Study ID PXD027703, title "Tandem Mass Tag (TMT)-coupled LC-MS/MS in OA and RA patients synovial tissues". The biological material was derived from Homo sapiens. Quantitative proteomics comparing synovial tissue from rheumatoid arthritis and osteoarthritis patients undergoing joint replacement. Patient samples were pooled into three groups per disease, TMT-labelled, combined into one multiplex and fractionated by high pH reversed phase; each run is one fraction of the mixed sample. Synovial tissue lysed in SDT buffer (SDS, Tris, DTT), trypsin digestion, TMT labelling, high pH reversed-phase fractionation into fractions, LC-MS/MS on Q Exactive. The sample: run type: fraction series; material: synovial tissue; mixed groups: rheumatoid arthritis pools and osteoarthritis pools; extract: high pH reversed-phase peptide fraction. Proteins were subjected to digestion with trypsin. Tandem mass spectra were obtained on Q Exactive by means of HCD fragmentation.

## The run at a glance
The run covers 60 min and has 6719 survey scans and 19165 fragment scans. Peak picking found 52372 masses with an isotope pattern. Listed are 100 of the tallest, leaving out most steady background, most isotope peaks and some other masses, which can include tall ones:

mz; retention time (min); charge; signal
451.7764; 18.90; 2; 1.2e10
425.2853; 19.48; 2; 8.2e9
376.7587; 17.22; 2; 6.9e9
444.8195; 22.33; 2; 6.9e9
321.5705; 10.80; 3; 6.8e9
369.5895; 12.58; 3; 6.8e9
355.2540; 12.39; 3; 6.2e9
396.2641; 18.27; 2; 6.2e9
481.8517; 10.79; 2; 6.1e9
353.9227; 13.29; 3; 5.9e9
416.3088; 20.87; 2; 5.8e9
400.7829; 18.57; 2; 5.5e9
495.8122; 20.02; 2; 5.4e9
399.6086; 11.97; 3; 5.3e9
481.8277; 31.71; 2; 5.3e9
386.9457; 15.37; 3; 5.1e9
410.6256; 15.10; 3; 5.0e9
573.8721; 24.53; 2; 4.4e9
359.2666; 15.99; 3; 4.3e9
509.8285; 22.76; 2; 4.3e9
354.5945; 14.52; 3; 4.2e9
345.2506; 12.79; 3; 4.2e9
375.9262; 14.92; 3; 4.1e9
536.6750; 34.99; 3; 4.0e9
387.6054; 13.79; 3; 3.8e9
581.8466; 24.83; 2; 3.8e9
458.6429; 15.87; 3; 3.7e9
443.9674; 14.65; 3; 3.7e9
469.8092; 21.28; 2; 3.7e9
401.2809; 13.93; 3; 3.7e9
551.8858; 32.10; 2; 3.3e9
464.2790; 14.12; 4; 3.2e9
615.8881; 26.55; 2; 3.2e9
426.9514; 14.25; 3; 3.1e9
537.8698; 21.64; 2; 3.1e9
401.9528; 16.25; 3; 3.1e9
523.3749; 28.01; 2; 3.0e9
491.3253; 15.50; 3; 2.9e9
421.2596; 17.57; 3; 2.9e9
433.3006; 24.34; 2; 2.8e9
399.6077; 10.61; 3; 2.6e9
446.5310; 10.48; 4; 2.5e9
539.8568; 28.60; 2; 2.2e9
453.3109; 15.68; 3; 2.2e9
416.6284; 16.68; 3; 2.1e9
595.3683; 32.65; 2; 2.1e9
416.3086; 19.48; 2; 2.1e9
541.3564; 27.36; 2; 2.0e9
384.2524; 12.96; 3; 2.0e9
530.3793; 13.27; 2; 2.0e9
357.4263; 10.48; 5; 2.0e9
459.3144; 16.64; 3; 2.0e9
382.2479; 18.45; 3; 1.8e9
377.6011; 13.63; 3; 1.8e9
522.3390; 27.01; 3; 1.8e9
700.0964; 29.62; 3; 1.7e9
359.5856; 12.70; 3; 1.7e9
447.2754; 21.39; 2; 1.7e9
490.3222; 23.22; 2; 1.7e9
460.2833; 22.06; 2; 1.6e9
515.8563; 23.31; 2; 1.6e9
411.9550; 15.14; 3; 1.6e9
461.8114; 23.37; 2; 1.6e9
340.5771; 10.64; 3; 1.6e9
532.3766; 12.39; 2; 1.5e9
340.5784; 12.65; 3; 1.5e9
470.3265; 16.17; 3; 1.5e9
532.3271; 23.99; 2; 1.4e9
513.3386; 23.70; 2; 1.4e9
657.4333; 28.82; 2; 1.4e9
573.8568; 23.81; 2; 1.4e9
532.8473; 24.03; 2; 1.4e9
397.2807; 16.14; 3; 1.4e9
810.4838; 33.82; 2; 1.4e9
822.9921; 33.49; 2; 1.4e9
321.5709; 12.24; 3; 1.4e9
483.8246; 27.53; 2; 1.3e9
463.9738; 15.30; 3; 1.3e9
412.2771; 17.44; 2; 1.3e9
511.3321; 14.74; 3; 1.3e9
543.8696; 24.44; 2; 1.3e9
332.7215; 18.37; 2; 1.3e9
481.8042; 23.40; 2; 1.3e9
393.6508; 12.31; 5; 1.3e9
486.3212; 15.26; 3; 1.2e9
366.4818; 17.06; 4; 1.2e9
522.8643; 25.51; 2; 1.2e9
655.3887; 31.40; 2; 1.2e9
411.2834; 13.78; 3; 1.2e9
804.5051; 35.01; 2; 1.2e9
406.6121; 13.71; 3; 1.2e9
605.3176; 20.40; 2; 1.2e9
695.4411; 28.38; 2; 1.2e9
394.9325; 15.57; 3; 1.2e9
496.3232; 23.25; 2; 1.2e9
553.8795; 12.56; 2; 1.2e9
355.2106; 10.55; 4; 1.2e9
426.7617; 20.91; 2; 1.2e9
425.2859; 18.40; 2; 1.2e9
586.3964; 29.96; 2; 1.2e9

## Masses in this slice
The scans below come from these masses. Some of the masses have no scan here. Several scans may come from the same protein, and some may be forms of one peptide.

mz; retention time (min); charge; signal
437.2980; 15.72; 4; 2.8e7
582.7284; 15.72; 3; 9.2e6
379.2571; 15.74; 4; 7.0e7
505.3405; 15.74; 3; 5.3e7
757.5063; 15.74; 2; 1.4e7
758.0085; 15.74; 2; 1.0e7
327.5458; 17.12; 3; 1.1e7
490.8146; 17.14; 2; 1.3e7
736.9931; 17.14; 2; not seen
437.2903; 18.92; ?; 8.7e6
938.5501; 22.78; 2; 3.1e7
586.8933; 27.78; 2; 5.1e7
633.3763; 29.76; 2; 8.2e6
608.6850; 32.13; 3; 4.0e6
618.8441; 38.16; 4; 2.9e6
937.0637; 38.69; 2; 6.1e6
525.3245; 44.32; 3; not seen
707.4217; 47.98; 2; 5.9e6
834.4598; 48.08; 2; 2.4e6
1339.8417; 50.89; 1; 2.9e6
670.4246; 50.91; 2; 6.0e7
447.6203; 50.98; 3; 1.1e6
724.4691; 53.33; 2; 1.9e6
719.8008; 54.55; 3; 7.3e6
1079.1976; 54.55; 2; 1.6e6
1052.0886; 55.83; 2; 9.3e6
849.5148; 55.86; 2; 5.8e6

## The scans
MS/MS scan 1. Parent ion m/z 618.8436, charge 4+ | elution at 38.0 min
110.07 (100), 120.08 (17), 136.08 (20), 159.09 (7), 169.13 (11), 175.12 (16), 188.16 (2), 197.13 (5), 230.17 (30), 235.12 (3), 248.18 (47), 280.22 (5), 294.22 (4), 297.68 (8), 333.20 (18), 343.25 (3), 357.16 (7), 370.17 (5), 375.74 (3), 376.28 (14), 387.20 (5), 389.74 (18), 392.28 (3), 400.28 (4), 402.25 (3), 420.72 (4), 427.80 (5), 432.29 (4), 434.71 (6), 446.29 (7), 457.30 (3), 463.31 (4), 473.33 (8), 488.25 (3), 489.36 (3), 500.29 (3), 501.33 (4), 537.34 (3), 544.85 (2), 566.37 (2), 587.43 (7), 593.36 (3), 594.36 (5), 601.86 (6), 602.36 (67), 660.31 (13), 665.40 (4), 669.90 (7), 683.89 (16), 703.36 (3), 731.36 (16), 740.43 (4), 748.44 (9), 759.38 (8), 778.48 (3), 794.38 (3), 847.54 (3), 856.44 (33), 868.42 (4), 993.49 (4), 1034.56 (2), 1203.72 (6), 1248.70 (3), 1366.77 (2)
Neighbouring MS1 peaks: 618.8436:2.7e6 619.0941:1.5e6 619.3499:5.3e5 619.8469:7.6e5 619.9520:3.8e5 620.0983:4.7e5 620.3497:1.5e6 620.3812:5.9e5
Leading candidate: (tmt)-K(tmt)PVAFSDYIHPVC(cam)LPDR
Assignment confidence: 0.99
Fragment ions:
- y_1 +R, 175.12
- y_3 +PD, 387.20
- y_4 +L, 500.29
- y_5 +C(cam), 660.31
- y_6 +V, 759.38
- y_7 +P, 856.44
- y_8 +H, 993.49
- b_1 +(tmt)-K(tmt), 587.43
- b_1++, 294.22
- b_3++ +PV, 392.28
- b_4++ +A, 427.80
- b_5++ +F, 501.33
- b_6++ +S, 544.85
- b_7 +D, 1203.72
- b_7++, 602.36
- b_8 +Y, 1366.77
- b_8++, 683.89
- b_9++ +I, 740.43
- y_3-NH3, 370.17
- y_8-H2O++, 488.25
- b_7-H2O++, 593.36
- internal PV-CO, 169.13
- internal PV, 197.13
- internal HP, 235.12
- internal PVC(cam), 357.16
- imm(H), 110.07
- imm(F), 120.08
- imm(Y), 136.08
- whole tag, 230.17

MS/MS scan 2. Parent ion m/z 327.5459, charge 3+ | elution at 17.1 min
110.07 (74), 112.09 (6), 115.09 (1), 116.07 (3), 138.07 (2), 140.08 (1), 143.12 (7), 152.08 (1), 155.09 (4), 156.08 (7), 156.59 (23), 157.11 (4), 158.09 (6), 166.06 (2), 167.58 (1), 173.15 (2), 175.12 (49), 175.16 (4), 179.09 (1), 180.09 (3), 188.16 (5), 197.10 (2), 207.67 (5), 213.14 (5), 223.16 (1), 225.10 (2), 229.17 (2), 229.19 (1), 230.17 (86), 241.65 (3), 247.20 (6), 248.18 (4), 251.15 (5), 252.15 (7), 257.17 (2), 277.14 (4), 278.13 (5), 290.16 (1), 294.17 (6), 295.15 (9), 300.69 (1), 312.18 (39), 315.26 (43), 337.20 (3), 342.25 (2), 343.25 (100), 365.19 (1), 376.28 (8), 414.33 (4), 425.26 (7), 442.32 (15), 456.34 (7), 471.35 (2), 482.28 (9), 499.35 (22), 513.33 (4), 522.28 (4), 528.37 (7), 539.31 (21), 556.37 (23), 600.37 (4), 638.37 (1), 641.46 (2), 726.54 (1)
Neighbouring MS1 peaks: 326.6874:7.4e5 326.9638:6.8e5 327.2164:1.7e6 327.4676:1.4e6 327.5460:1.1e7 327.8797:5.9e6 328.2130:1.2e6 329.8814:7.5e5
Leading candidate: (tmt)-LVGGLHR
Assignment confidence: 0.99
Fragment ions:
- y_1 +R, 175.12
- y_2 +H, 312.18
- y_2++, 156.59
- y_3 +L, 425.26
- y_3++, 213.14
- y_4 +G, 482.28
- y_4++, 241.65
- y_5 +G, 539.31
- y_6 +V, 638.37
- b_1 +(tmt)-L, 343.25
- b_2 +V, 442.32
- b_3 +G, 499.35
- b_4 +G, 556.37
- y_1-H2O, 157.11
- y_1-NH3, 158.09
- y_2-H2O, 294.17
- y_2-NH3, 295.15
- y_5-NH3, 522.28
- a_1, 315.26
- a_2, 414.33
- a_3, 471.35
- a_4, 528.37
- internal LH-CO, 223.16
- internal LH, 251.15
- internal GGLH, 365.19
- imm(H), 110.07
- imm(R-NH3), 112.09
- whole tag, 230.17

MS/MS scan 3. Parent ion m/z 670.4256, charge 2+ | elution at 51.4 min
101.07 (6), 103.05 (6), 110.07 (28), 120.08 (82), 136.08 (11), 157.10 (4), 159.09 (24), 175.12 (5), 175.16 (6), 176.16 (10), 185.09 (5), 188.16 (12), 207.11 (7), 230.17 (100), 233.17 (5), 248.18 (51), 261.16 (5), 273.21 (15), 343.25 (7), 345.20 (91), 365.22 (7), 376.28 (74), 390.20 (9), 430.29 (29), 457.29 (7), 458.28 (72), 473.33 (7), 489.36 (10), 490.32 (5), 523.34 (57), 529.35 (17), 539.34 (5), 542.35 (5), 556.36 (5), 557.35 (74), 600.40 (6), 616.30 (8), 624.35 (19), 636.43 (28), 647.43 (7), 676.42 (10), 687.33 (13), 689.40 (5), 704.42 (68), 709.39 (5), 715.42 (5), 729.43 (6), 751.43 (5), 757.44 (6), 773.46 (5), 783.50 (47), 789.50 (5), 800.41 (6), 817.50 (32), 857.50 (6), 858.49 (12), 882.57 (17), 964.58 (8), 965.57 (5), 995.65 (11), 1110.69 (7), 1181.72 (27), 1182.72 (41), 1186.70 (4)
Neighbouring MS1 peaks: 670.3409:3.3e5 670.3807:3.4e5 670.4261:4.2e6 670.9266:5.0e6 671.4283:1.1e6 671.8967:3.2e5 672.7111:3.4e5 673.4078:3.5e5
Leading candidate: (tmt)-DLVFIFK(tmt)
Assignment confidence: 0.99
Fragment ions:
- y_1 +K(tmt), 376.28
- y_2 +F, 523.34
- y_3 +I, 636.43
- y_4 +F, 783.50
- y_5 +V, 882.57
- y_6 +L, 995.65
- b_1 +(tmt)-D, 345.20
- b_2 +L, 458.28
- b_3 +V, 557.35
- b_4 +F, 704.42
- b_5 +I, 817.50
- b_3-H2O, 539.34
- a_2, 430.29
- a_3, 529.35
- a_4, 676.42
- internal FI-CO, 233.17
- internal FI, 261.16
- imm(F), 120.08
- whole tag, 230.17

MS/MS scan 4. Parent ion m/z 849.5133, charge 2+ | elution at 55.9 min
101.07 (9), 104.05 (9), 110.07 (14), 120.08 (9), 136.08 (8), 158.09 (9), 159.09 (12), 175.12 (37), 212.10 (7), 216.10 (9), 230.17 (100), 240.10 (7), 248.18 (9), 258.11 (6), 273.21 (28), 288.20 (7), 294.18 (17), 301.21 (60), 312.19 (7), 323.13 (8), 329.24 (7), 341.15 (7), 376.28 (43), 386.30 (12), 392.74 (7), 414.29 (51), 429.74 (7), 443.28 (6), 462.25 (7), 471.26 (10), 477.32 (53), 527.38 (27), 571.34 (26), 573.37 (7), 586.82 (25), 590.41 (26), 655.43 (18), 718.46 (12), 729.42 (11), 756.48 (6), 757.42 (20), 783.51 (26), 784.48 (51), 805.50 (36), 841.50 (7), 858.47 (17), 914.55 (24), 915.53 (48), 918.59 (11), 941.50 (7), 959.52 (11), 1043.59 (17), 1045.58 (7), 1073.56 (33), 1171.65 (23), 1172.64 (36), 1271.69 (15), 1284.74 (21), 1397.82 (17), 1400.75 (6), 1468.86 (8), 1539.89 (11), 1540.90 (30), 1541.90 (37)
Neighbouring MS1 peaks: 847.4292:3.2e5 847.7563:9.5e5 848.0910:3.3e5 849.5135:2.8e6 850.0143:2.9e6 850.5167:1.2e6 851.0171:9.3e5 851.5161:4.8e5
Leading candidate: (tmt)-ALLQEMPLTALLR
Assignment confidence: 0.99
Fragment ions:
- y_1 +R, 175.12
- y_2 +L, 288.20
- y_5 +TAL, 573.37
- y_7 +PL, 783.51
- y_8 +M, 914.55
- y_9 +E, 1043.59
- y_10 +Q, 1171.65
- y_11 +L, 1284.74
- y_12 +L, 1397.82
- b_1 +(tmt)-A, 301.21
- b_2 +L, 414.29
- b_3 +L, 527.38
- b_4 +Q, 655.43
- b_5 +E, 784.48
- b_6 +M, 915.53
- y_1-NH3, 158.09
- a_1, 273.21
- a_2, 386.30
- a_5, 756.48
- internal PLT-H2O, 294.18
- internal PLT, 312.19
- imm(Q), 101.07
- imm(M), 104.05
- whole tag, 230.17

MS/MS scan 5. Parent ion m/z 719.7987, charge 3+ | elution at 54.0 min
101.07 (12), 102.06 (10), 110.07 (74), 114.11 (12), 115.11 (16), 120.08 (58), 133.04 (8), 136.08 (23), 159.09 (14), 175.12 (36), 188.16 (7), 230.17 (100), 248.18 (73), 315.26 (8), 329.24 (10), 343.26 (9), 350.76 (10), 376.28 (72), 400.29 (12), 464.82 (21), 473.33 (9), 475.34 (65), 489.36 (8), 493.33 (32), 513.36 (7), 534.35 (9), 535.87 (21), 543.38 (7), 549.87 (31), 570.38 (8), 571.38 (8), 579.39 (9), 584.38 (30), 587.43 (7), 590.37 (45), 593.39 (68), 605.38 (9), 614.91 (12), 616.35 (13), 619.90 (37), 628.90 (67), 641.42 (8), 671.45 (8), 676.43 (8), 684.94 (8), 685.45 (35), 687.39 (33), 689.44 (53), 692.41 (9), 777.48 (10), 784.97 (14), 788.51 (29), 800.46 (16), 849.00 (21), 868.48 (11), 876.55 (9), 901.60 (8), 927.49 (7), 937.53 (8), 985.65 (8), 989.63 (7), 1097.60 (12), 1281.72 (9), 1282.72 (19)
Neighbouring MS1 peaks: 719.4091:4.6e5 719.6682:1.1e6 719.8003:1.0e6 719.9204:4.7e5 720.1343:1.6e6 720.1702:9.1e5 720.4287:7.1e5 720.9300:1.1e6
Leading candidate: (tmt)-K(tmt)LVEGLSALVVDVK(tmt)
Assignment confidence: 0.99
Fragment ions:
- y_1 +K(tmt), 376.28
- y_2 +V, 475.34
- y_3 +D, 590.37
- y_4 +V, 689.44
- y_5 +V, 788.51
- y_6 +L, 901.60
- b_1 +(tmt)-K(tmt), 587.43
- b_2++ +L, 350.76
- b_3++ +V, 400.29
- b_4++ +E, 464.82
- b_5 +G, 985.65
- b_5++, 493.33
- b_6++ +L, 549.87
- b_7++ +S, 593.39
- b_8++ +A, 628.90
- b_9++ +L, 685.45
- y_13-NH3++, 777.48
- b_7-H2O++, 584.38
- b_8-H2O++, 619.90
- imm(E), 102.06
- whole tag, 230.17

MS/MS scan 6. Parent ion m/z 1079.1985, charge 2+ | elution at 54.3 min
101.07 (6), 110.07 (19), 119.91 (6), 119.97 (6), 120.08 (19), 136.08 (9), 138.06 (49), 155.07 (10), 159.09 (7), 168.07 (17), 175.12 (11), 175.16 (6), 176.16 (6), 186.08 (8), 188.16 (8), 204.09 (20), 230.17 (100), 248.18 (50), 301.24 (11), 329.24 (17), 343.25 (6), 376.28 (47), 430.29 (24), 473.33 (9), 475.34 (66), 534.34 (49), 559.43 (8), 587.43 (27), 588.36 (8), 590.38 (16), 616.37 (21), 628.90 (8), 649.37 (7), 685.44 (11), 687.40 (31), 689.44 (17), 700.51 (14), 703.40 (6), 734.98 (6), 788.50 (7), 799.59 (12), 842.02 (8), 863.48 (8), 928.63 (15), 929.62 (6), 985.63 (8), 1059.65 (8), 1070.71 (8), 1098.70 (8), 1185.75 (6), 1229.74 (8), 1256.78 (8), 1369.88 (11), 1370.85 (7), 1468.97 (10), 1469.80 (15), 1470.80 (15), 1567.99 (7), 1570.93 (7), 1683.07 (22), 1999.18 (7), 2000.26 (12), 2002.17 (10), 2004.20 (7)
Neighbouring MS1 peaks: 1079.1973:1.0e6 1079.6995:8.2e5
The same neutral mass as scan 5, in a different charge state and at about the same time. Shared peaks include that scan's b_5, b_8++, b_9++, y_1, y_2, y_3, y_4 and y_5.
Leading candidate: (tmt)-K(tmt)LVEGLSALVVDVK(tmt)
Assignment confidence: 0.99
Fragment ions:
- y_1 +K(tmt), 376.28
- y_2 +V, 475.34
- y_3 +D, 590.38
- y_4 +V, 689.44
- y_5 +V, 788.50
- y_8 +SAL, 1059.65
- y_10 +GL, 1229.74
- b_1 +(tmt)-K(tmt), 587.43
- b_2 +L, 700.51
- b_3 +V, 799.59
- b_4 +E, 928.63
- b_5 +G, 985.63
- b_7 +LS, 1185.75
- b_8 +A, 1256.78
- b_8++, 628.90
- b_9 +L, 1369.88
- b_9++, 685.44
- b_10 +V, 1468.97
- b_10++, 734.98
- b_11 +V, 1567.99
- b_12 +D, 1683.07
- b_12++, 842.02
- a_1, 559.43
- whole tag, 230.17

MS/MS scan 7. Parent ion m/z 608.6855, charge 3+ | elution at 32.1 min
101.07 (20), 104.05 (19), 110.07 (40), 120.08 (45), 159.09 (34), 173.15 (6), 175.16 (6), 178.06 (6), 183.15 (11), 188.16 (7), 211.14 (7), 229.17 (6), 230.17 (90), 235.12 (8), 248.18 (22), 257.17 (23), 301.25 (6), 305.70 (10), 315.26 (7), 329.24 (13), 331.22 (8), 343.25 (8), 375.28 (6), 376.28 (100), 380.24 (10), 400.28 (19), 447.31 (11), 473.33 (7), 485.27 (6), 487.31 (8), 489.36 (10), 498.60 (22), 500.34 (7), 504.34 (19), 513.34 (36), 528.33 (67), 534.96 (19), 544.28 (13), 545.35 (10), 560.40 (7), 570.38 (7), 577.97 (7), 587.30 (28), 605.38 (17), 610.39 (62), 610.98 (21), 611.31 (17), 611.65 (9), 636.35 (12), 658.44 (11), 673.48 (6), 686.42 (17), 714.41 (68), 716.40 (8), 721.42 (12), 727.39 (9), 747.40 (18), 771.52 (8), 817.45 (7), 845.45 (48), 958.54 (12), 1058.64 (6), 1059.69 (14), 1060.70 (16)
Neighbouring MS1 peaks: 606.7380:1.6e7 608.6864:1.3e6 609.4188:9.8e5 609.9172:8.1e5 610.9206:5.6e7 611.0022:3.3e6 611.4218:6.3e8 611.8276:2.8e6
Leading candidate: (tmt)-VAQWMIQQPHK(tmt)
Assignment confidence: 0.99
Fragment ions:
- y_1 +K(tmt), 376.28
- y_2 +H, 513.34
- y_2++, 257.17
- y_3 +P, 610.39
- y_3++, 305.70
- b_1 +(tmt)-V, 329.24
- b_2 +A, 400.28
- b_3 +Q, 528.33
- b_4 +W, 714.41
- b_5 +M, 845.45
- b_6 +I, 958.54
- y_4-NH3, 721.42
- a_1, 301.25
- a_3, 500.34
- a_4, 686.42
- internal PH, 235.12
- imm(Q), 101.07
- imm(M), 104.05
- imm(H), 110.07
- imm(W), 159.09
- whole tag, 230.17

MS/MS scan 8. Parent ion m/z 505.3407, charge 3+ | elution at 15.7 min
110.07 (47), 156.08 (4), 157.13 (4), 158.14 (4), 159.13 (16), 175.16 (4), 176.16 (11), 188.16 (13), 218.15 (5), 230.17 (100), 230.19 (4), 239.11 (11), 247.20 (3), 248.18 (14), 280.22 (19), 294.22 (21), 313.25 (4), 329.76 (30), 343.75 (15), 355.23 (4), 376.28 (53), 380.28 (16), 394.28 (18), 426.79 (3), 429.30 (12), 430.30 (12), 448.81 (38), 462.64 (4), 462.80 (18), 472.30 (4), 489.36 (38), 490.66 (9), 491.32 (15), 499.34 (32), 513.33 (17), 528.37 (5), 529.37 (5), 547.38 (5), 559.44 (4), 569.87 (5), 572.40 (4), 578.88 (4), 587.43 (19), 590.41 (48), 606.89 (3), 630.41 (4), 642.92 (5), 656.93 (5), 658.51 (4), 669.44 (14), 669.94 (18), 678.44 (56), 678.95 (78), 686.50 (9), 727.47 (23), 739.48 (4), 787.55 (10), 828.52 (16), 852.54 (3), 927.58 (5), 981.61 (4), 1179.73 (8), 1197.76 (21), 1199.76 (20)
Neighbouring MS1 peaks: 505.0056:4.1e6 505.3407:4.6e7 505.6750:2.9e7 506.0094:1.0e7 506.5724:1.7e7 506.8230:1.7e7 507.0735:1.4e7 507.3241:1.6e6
Leading candidate: (tmt)-K(tmt)VTHTLK(tmt)
Assignment confidence: 0.99
Fragment ions:
- y_1 +K(tmt), 376.28
- y_2 +L, 489.36
- y_3 +T, 590.41
- y_4 +H, 727.47
- y_5 +T, 828.52
- y_6 +V, 927.58
- b_1 +(tmt)-K(tmt), 587.43
- b_1++, 294.22
- b_2 +V, 686.50
- b_2++, 343.75
- b_3 +T, 787.55
- b_3++, 394.28
- b_4++ +H, 462.80
- b_5++ +T, 513.33
- b_6++ +L, 569.87
- y_3-H2O, 572.40
- y_4-H2O++, 355.23
- a_1, 559.44
- a_2, 658.51
- prec-H2O+++, 499.34
- imm(H), 110.07
- whole tag, 230.17

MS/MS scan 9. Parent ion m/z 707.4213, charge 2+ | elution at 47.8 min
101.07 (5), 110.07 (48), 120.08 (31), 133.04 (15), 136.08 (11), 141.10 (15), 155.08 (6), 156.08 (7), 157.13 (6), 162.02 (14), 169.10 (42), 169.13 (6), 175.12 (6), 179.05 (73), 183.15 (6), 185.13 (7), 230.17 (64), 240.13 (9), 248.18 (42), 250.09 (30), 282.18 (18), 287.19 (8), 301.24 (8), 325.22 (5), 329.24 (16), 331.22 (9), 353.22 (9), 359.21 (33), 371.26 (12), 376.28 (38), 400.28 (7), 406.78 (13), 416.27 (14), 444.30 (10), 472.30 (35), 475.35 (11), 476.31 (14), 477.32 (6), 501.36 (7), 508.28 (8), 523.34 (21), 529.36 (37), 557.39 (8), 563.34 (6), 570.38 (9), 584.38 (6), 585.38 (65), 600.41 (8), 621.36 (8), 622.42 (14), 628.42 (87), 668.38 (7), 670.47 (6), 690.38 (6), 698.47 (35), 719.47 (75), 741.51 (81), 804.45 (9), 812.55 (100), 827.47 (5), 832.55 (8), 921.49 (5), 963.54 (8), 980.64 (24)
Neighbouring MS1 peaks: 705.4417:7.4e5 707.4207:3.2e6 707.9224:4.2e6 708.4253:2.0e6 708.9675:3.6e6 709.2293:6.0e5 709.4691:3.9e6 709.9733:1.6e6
Leading candidate: (tmt)-VSLVLAPALAAC(cam)
Assignment confidence: 0.99
Fragment ions:
- y_1 +C(cam), 179.05
- y_2 +A, 250.09
- b_1 +(tmt)-V, 329.24
- b_2 +S, 416.27
- b_3 +L, 529.36
- b_4 +V, 628.42
- b_5 +L, 741.51
- b_6 +A, 812.55
- b_8 +PA, 980.64
- a_1, 301.24
- a_3, 501.36
- internal APA, 240.13
- internal LAP, 282.18
- internal LAPA, 353.22
- imm(C(cam)), 133.04
- whole tag, 230.17

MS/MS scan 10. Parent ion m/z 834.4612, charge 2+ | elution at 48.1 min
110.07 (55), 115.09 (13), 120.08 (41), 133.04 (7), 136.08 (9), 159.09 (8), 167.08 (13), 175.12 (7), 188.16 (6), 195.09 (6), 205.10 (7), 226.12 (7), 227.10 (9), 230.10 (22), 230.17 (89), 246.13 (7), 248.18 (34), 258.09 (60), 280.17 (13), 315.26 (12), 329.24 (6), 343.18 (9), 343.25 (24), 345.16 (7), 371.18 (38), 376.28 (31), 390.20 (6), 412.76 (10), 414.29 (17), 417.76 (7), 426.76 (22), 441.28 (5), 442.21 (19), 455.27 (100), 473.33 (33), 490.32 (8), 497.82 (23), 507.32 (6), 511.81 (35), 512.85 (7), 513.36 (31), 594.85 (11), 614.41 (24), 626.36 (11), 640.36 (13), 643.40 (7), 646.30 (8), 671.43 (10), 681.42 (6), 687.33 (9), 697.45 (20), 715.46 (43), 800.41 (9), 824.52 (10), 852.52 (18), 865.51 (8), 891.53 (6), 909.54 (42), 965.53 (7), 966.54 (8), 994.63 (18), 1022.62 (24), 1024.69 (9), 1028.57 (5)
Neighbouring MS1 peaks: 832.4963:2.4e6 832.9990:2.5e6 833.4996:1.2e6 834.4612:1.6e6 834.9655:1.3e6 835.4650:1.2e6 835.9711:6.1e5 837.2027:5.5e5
Leading candidate: (tmt)-LAVTTHGLPC(cam)LAW
Assignment confidence: 0.99
Fragment ions:
- y_1 +W, 205.10
- y_5, 646.30
- b_1 +(tmt)-L, 343.25
- b_2 +A, 414.29
- b_3 +V, 513.36
- b_4 +T, 614.41
- b_5 +T, 715.46
- b_6 +H, 852.52
- b_6++, 426.76
- b_7 +G, 909.54
- b_7++, 455.27
- b_8 +L, 1022.62
- b_8++, 511.81
- b_10++ +PC(cam), 640.36
- b_5-H2O, 697.45
- b_6-H2O++, 417.76
- b_7-H2O, 891.53
- a_1, 315.26
- a_6, 824.52
- a_8, 994.63
- internal HG, 195.09
- internal PC(cam)-CO, 230.10
- internal PC(cam), 258.09
- internal C(cam)LA, 345.16
- internal LPC(cam), 371.18
- internal PC(cam)LA, 442.21
- imm(H), 110.07
- imm(C(cam)), 133.04
- imm(W), 159.09
- whole tag, 230.17

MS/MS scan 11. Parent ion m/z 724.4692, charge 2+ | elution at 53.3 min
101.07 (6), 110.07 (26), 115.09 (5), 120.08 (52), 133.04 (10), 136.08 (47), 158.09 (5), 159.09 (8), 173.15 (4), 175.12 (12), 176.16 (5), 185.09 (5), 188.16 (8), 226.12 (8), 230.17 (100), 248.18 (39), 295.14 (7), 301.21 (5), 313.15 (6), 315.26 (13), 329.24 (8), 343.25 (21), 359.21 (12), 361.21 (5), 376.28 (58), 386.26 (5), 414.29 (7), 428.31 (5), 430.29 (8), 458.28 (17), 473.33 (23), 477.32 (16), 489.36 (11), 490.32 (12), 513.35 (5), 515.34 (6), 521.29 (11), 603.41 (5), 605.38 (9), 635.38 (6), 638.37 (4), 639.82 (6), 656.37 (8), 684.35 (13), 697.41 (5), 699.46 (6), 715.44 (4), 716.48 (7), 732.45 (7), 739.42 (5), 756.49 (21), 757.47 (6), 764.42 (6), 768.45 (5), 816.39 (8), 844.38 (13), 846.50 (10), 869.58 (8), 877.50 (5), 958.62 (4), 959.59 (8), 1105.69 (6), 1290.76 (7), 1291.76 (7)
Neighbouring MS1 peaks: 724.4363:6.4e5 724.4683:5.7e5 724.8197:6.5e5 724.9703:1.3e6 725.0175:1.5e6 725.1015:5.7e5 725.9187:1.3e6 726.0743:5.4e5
Leading candidate: (tmt)-LFLENLIK(tmt)
Assignment confidence: 0.99
Fragment ions:
- y_1 +K(tmt), 376.28
- y_2 +I, 489.36
- y_4 +NL, 716.48
- y_6 +LE, 958.62
- y_7 +F, 1105.69
- b_1 +(tmt)-L, 343.25
- b_2 +F, 490.32
- b_3 +L, 603.41
- b_4 +E, 732.45
- b_5 +N, 846.50
- b_6 +L, 959.59
- y_4-NH3, 699.46
- a_1, 315.26
- imm(F), 120.08
- whole tag, 230.17

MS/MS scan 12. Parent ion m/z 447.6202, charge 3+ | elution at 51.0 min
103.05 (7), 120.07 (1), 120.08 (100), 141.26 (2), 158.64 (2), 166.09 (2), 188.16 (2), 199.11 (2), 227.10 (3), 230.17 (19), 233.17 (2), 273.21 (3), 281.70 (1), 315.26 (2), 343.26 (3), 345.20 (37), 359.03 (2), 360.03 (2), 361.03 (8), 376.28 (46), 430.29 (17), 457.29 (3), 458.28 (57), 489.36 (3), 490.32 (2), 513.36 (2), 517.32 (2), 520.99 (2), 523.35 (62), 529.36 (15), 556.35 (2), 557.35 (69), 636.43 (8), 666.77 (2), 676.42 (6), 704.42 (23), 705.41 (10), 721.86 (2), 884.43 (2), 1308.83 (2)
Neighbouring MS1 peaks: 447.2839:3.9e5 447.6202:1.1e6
Leading candidate: (tmt)-DLVFIFK(tmt) selected as M+1
Assignment confidence: 0.99
Fragment ions:
- y_1 +K(tmt), 376.28
- y_2 +F, 523.35
- y_3 +I, 636.43
- b_1 +(tmt)-D, 345.20
- b_2 +L, 458.28
- b_3 +V, 557.35
- b_4 +F, 704.42
- a_2, 430.29
- a_3, 529.36
- a_4, 676.42
- imm(F), 120.08
- whole tag, 230.17

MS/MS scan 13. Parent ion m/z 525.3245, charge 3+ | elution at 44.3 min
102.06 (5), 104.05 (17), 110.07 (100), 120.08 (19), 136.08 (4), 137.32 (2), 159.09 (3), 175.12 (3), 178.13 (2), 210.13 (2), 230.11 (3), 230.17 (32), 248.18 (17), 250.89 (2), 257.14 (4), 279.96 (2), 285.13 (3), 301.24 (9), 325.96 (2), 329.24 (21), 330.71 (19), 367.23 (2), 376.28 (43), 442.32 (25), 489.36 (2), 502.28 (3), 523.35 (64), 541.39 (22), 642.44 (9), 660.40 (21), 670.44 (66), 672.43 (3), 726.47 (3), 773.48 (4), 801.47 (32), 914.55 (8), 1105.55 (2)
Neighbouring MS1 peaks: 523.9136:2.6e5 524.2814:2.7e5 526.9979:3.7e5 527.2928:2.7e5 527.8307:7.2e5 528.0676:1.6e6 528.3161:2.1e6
Leading candidate: (tmt)-VIVEMIHFK(tmt)
Assignment confidence: 0.99
Fragment ions:
- y_1 +K(tmt), 376.28
- y_2 +F, 523.35
- y_3 +H, 660.40
- y_3++, 330.71
- y_4 +I, 773.48
- b_1 +(tmt)-V, 329.24
- b_2 +I, 442.32
- b_3 +V, 541.39
- b_4 +E, 670.44
- b_5 +M, 801.47
- b_6 +I, 914.55
- a_1, 301.24
- a_4, 642.44
- internal HF-CO, 257.14
- internal HF, 285.13
- imm(E), 102.06
- imm(M), 104.05
- imm(H), 110.07
- imm(F), 120.08
- whole tag, 230.17

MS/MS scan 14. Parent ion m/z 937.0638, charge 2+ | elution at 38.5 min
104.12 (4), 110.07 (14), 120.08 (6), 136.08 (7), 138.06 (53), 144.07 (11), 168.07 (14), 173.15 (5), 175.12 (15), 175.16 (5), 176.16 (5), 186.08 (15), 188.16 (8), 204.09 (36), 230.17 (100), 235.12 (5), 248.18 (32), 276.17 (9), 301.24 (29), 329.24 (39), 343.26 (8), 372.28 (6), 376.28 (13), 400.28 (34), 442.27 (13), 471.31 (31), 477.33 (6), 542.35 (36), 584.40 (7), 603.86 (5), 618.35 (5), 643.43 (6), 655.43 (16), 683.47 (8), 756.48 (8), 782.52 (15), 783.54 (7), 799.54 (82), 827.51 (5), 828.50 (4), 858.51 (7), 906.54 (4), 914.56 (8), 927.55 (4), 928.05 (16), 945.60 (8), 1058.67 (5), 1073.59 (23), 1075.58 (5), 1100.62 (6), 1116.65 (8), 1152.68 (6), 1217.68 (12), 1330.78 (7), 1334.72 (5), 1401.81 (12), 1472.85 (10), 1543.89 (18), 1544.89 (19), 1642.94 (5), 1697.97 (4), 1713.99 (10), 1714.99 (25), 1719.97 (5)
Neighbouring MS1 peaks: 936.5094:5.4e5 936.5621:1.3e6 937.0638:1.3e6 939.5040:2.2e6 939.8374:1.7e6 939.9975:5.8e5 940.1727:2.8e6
Leading candidate: (tmt)-VAAALTAMDK(tmt)PLGR selected as M+1
Assignment confidence: 0.99
Fragment ions:
- y_1 +R, 175.12
- y_4 +PLG, 442.27
- y_5 +K(tmt), 799.54
- y_6 +D, 914.56
- y_8 +AM, 1116.65
- y_9 +T, 1217.68
- y_10 +L, 1330.78
- y_11 +A, 1401.81
- y_12 +A, 1472.85
- y_13 +A, 1543.89
- b_1 +(tmt)-V, 329.24
- b_2 +A, 400.28
- b_3 +A, 471.31
- b_4 +A, 542.35
- b_5 +L, 655.43
- b_6 +T, 756.48
- b_7 +A, 827.51
- b_9 +MD, 1073.59
- a_1, 301.24
- a_2, 372.28
- prec-H2O++, 927.55
- prec-NH3++, 928.05
- whole tag, 230.17
- y_13 iso1, 1544.89

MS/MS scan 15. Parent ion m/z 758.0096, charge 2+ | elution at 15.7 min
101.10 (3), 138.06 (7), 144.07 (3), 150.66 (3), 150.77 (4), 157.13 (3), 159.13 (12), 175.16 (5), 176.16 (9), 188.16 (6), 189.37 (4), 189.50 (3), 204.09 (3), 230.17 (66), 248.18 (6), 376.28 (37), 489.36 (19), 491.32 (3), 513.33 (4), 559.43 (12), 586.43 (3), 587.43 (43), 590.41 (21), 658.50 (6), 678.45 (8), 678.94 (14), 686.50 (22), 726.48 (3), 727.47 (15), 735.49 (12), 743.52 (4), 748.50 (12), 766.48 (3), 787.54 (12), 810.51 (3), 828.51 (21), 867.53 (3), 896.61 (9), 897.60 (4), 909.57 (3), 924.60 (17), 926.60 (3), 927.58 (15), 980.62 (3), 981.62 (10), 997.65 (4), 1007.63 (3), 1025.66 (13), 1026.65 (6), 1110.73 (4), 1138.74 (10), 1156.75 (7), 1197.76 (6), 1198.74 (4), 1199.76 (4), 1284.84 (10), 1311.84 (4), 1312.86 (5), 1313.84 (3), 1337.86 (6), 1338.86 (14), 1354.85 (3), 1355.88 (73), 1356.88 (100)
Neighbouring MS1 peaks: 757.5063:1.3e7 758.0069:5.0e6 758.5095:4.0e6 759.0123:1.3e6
Leading candidate: (tmt)-K(tmt)VTHTLK(tmt) selected as M+1
Assignment confidence: 0.99
Fragment ions:
- y_1 +K(tmt), 376.28
- y_2 +L, 489.36
- y_3 +T, 590.41
- y_4 +H, 727.47
- y_5 +T, 828.51
- y_6 +V, 927.58
- b_1 +(tmt)-K(tmt), 587.43
- b_2 +V, 686.50
- b_3 +T, 787.54
- b_4 +H, 924.60
- b_5 +T, 1025.66
- b_5++, 513.33
- b_6 +L, 1138.74
- y_5-H2O, 810.51
- y_6-H2O, 909.57
- b_5-H2O, 1007.63
- a_1, 559.43
- a_2, 658.50
- a_4, 896.61
- prec-H2O++, 748.50
- whole tag, 230.17

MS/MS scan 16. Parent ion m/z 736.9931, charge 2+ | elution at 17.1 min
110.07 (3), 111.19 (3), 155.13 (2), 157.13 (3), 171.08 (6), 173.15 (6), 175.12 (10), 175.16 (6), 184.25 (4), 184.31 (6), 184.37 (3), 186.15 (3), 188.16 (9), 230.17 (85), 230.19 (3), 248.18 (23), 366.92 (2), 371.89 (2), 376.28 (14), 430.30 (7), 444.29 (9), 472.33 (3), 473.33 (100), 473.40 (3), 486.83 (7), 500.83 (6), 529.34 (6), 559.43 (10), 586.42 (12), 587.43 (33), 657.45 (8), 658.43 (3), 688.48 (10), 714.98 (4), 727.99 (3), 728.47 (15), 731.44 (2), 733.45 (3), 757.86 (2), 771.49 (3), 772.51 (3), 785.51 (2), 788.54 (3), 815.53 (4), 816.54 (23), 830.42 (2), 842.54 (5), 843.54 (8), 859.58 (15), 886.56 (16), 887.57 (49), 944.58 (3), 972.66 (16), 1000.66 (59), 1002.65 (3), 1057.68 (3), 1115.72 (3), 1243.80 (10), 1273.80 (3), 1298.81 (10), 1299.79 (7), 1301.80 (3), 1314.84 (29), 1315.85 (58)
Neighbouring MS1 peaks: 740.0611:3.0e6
Leading candidate: (tmt)-K(tmt)TQALPK(tmt)
Assignment confidence: 0.99
Fragment ions:
- y_1 +K(tmt), 376.28
- y_2 +P, 473.33
- y_3 +L, 586.42
- y_4 +A, 657.45
- y_5 +Q, 785.51
- y_6 +T, 886.56
- b_1 +(tmt)-K(tmt), 587.43
- b_2 +T, 688.48
- b_3 +Q, 816.54
- b_4 +A, 887.57
- b_4++, 444.29
- b_5 +L, 1000.66
- b_5++, 500.83
- a_1, 559.43
- a_3, 788.54
- a_4, 859.58
- a_5, 972.66
- prec-H2O++, 727.99
- prec-NH3++, 728.47
- whole tag, 230.17

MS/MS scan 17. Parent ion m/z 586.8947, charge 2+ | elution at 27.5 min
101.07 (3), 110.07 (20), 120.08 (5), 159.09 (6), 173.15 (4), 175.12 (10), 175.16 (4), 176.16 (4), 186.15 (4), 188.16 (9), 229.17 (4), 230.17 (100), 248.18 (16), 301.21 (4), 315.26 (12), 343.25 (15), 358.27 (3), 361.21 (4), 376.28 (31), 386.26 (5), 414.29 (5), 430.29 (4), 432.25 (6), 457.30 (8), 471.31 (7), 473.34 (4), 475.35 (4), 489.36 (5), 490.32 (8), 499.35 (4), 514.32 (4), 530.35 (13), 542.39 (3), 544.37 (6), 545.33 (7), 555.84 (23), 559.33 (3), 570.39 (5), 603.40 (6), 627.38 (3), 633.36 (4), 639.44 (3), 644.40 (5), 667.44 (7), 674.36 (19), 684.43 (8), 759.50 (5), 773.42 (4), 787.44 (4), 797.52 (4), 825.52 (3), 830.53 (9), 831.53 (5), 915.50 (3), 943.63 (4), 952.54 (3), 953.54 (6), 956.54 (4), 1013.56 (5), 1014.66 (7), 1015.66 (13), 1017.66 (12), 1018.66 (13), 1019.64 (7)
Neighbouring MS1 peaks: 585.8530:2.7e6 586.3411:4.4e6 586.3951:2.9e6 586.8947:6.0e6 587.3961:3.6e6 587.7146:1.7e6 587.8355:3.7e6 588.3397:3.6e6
Leading candidate: (tmt)-IAGVNIK(tmt)
Assignment confidence: 0.99
Fragment ions:
- y_1 +K(tmt), 376.28
- y_2 +I, 489.36
- y_3 +N, 603.40
- y_5 +GV, 759.50
- y_6 +A, 830.53
- b_1 +(tmt)-I, 343.25
- b_2 +A, 414.29
- b_3 +G, 471.31
- b_4 +V, 570.39
- b_5 +N, 684.43
- b_6 +I, 797.52
- y_1-H2O, 358.27
- a_1, 315.26
- whole tag, 230.17

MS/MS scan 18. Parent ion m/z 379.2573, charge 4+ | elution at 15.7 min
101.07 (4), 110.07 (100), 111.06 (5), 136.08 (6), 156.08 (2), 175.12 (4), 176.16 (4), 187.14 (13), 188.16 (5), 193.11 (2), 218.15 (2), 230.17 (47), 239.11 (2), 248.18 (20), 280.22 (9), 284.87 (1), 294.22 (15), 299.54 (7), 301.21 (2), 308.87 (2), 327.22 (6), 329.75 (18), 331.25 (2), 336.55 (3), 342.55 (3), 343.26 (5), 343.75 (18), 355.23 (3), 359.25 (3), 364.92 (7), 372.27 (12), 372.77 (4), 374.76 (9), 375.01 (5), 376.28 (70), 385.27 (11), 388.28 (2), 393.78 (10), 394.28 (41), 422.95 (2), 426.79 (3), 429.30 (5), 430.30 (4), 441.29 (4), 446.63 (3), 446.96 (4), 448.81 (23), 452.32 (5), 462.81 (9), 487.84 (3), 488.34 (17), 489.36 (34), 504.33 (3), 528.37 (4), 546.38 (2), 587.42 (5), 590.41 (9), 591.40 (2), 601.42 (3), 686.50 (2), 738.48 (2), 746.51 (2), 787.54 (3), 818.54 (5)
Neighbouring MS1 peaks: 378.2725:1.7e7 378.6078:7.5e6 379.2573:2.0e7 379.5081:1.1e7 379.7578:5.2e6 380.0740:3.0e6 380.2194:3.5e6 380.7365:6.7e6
Same neutral mass as scan 8, in a different charge state and at about the same time. The peaks in common include scan 8's b_2, b_2++, b_3, b_3++, b_4++, y_1, y_2 and y_3.
Leading candidate: (tmt)-K(tmt)VTHTLK(tmt)
Assignment confidence: 0.99
Fragment ions:
- y_1 +K(tmt), 376.28
- y_2 +L, 489.36
- y_3 +T, 590.41
- b_1 +(tmt)-K(tmt), 587.42
- b_1++, 294.22
- b_2 +V, 686.50
- b_2++, 343.75
- b_3 +T, 787.54
- b_3++, 394.28
- b_4++ +H, 462.81
- b_4+++, 308.87
- b_5+++ +T, 342.55
- y_1-NH3, 359.25
- y_4-H2O++, 355.23
- b_3-H2O++, 385.27
- b_5-H2O++, 504.33
- prec-H2O++++, 374.76
- internal TH, 239.11
- imm(H), 110.07
- whole tag, 230.17
- prec-H2O++++ iso1, 375.01

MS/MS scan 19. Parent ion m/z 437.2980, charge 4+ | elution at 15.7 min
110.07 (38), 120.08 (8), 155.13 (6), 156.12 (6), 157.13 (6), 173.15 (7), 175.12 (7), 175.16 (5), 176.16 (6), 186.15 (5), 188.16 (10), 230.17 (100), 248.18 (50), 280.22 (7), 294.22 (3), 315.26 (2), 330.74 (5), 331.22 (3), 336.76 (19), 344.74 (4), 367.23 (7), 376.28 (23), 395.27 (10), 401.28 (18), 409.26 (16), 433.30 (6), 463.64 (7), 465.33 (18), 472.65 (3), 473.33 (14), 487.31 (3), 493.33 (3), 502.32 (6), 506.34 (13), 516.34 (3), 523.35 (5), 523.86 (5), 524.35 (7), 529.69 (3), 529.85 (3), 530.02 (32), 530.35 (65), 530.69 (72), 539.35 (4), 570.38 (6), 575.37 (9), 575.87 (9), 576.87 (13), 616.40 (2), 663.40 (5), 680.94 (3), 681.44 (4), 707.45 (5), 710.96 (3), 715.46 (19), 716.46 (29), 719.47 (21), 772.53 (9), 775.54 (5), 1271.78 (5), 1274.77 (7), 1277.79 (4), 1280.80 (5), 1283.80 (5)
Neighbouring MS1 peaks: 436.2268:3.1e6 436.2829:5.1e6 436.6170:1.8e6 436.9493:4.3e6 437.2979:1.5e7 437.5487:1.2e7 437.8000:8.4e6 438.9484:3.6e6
Leading candidate: (tmt)-TK(tmt)EPVK(tmt)K(tmt)
Assignment confidence: 0.90
Fragment ions:
- y_1 +K(tmt), 376.28
- y_4++ +PVK(tmt), 465.33
- y_5++ +E, 529.85
- b_1 +(tmt)-T, 331.22
- b_2++ +K(tmt), 344.74
- b_3++ +E, 409.26
- whole tag, 230.17

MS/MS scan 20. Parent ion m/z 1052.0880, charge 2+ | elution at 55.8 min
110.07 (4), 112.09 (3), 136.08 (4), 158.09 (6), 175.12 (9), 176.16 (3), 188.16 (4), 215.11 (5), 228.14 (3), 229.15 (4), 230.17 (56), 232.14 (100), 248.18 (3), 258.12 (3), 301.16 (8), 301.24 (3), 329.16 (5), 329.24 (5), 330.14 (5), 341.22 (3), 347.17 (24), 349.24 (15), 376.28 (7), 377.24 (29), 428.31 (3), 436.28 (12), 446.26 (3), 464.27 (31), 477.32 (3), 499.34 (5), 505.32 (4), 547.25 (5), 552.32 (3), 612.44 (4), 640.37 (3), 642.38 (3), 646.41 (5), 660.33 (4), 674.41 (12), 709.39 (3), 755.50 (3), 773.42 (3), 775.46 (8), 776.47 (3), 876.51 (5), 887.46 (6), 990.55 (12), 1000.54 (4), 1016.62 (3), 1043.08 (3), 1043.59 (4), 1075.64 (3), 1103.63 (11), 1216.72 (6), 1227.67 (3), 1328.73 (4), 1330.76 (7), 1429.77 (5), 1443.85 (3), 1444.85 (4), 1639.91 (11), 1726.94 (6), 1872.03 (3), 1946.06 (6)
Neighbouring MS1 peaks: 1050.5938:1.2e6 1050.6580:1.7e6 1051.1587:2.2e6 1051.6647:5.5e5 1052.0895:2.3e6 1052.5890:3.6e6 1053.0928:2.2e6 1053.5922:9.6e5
Leading candidate: (tmt)-FSPLTTNLINLLAEN(deam)GR
Assignment confidence: 0.99
Fragment ions:
- y_1 +R, 175.12
- y_2 +G, 232.14
- y_3 +N(deam), 347.17
- y_5 +AE, 547.25
- y_6 +L, 660.33
- y_7 +L, 773.42
- y_8 +N, 887.46
- y_9 +I, 1000.54
- y_11 +NL, 1227.67
- y_12 +T, 1328.73
- y_13 +T, 1429.77
- y_15 +PL, 1639.91
- y_16 +S, 1726.94
- b_1 +(tmt)-F, 377.24
- b_2 +S, 464.27
- b_4 +PL, 674.41
- b_5 +T, 775.46
- b_6 +T, 876.51
- b_7 +N, 990.55
- b_8 +L, 1103.63
- b_9 +I, 1216.72
- b_10 +N, 1330.76
- b_11 +L, 1443.85
- b_15, 1872.03
- y_1-NH3, 158.09
- y_2-NH3, 215.11
- y_3-H2O, 329.16
- y_3-NH3, 330.14
- b_2-H2O, 446.26
- a_1, 349.24
- a_2, 436.28
- a_4, 646.41
- a_8, 1075.64
- prec-H2O++, 1043.08
- internal NL, 228.14
- internal NLI, 341.22
- internal PLTTNL, 640.37
- imm(R-NH3), 112.09
- whole tag, 230.17
- prec-H2O++ iso1, 1043.59
- b_11 iso1, 1444.85

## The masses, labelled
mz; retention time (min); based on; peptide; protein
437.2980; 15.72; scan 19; (tmt)-TK(tmt)EPVK(tmt)K(tmt); HNRNPD
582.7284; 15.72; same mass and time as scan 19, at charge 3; (tmt)-TK(tmt)EPVK(tmt)K(tmt); HNRNPD
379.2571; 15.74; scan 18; (tmt)-K(tmt)VTHTLK(tmt); MMP3
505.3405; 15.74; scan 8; (tmt)-K(tmt)VTHTLK(tmt); MMP3
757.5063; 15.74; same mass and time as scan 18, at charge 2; (tmt)-K(tmt)VTHTLK(tmt); MMP3
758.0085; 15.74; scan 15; (tmt)-K(tmt)VTHTLK(tmt) selected as M+1; MMP3
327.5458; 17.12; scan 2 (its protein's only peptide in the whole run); (tmt)-LVGGLHR; CD5L (rests on one peptide)
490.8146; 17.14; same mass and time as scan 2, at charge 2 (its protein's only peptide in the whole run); (tmt)-LVGGLHR; CD5L (rests on one peptide)
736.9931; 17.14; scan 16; (tmt)-K(tmt)TQALPK(tmt); ADK
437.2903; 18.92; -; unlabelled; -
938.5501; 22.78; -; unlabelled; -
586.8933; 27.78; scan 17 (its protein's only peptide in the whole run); (tmt)-IAGVNIK(tmt); CFHR5 (rests on one peptide)
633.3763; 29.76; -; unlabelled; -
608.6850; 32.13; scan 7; (tmt)-VAQWMIQQPHK(tmt); ADK
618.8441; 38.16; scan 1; (tmt)-K(tmt)PVAFSDYIHPVC(cam)LPDR; F2
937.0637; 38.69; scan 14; (tmt)-VAAALTAMDK(tmt)PLGR selected as M+1; TYMP
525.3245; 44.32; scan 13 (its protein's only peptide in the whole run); (tmt)-VIVEMIHFK(tmt); STC2 (rests on one peptide)
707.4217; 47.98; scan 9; (tmt)-VSLVLAPALAAC(cam); TYMP
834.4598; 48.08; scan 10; (tmt)-LAVTTHGLPC(cam)LAW; F2
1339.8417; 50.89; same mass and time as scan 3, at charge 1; (tmt)-DLVFIFK(tmt); MMP3
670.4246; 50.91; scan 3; (tmt)-DLVFIFK(tmt); MMP3
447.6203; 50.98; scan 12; (tmt)-DLVFIFK(tmt) selected as M+1; MMP3
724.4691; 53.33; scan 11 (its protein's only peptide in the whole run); (tmt)-LFLENLIK(tmt); DGAT1 (rests on one peptide)
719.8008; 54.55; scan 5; (tmt)-K(tmt)LVEGLSALVVDVK(tmt); TYMP
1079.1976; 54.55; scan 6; (tmt)-K(tmt)LVEGLSALVVDVK(tmt); TYMP
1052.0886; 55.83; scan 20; (tmt)-FSPLTTNLINLLAEN(deam)GR; ATP5PO
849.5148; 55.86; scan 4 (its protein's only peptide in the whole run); (tmt)-ALLQEMPLTALLR; RO60 (rests on one peptide)

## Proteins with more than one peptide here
- Scans 1 and 10: 2 peptides of Prothrombin (F2, P00734). These scans cover residues 225-237 and 470-486 of its 622 residues.
- Scans 3, 8, 12, 15 and 18: 2 peptides of Stromelysin-1 (MMP3, P08254). These scans cover residues 350-356 and 464-470 of its 477 residues.
- Scans 5, 6, 9 and 14: 3 peptides of Thymidine phosphorylase (TYMP, P19971). These scans cover residues 125-136, 222-235 and 266-279 of its 482 residues.
- Scans 7 and 16: 2 peptides of Adenosine kinase (ADK, P55263). These scans cover residues 89-99 and 264-270 of its 362 residues.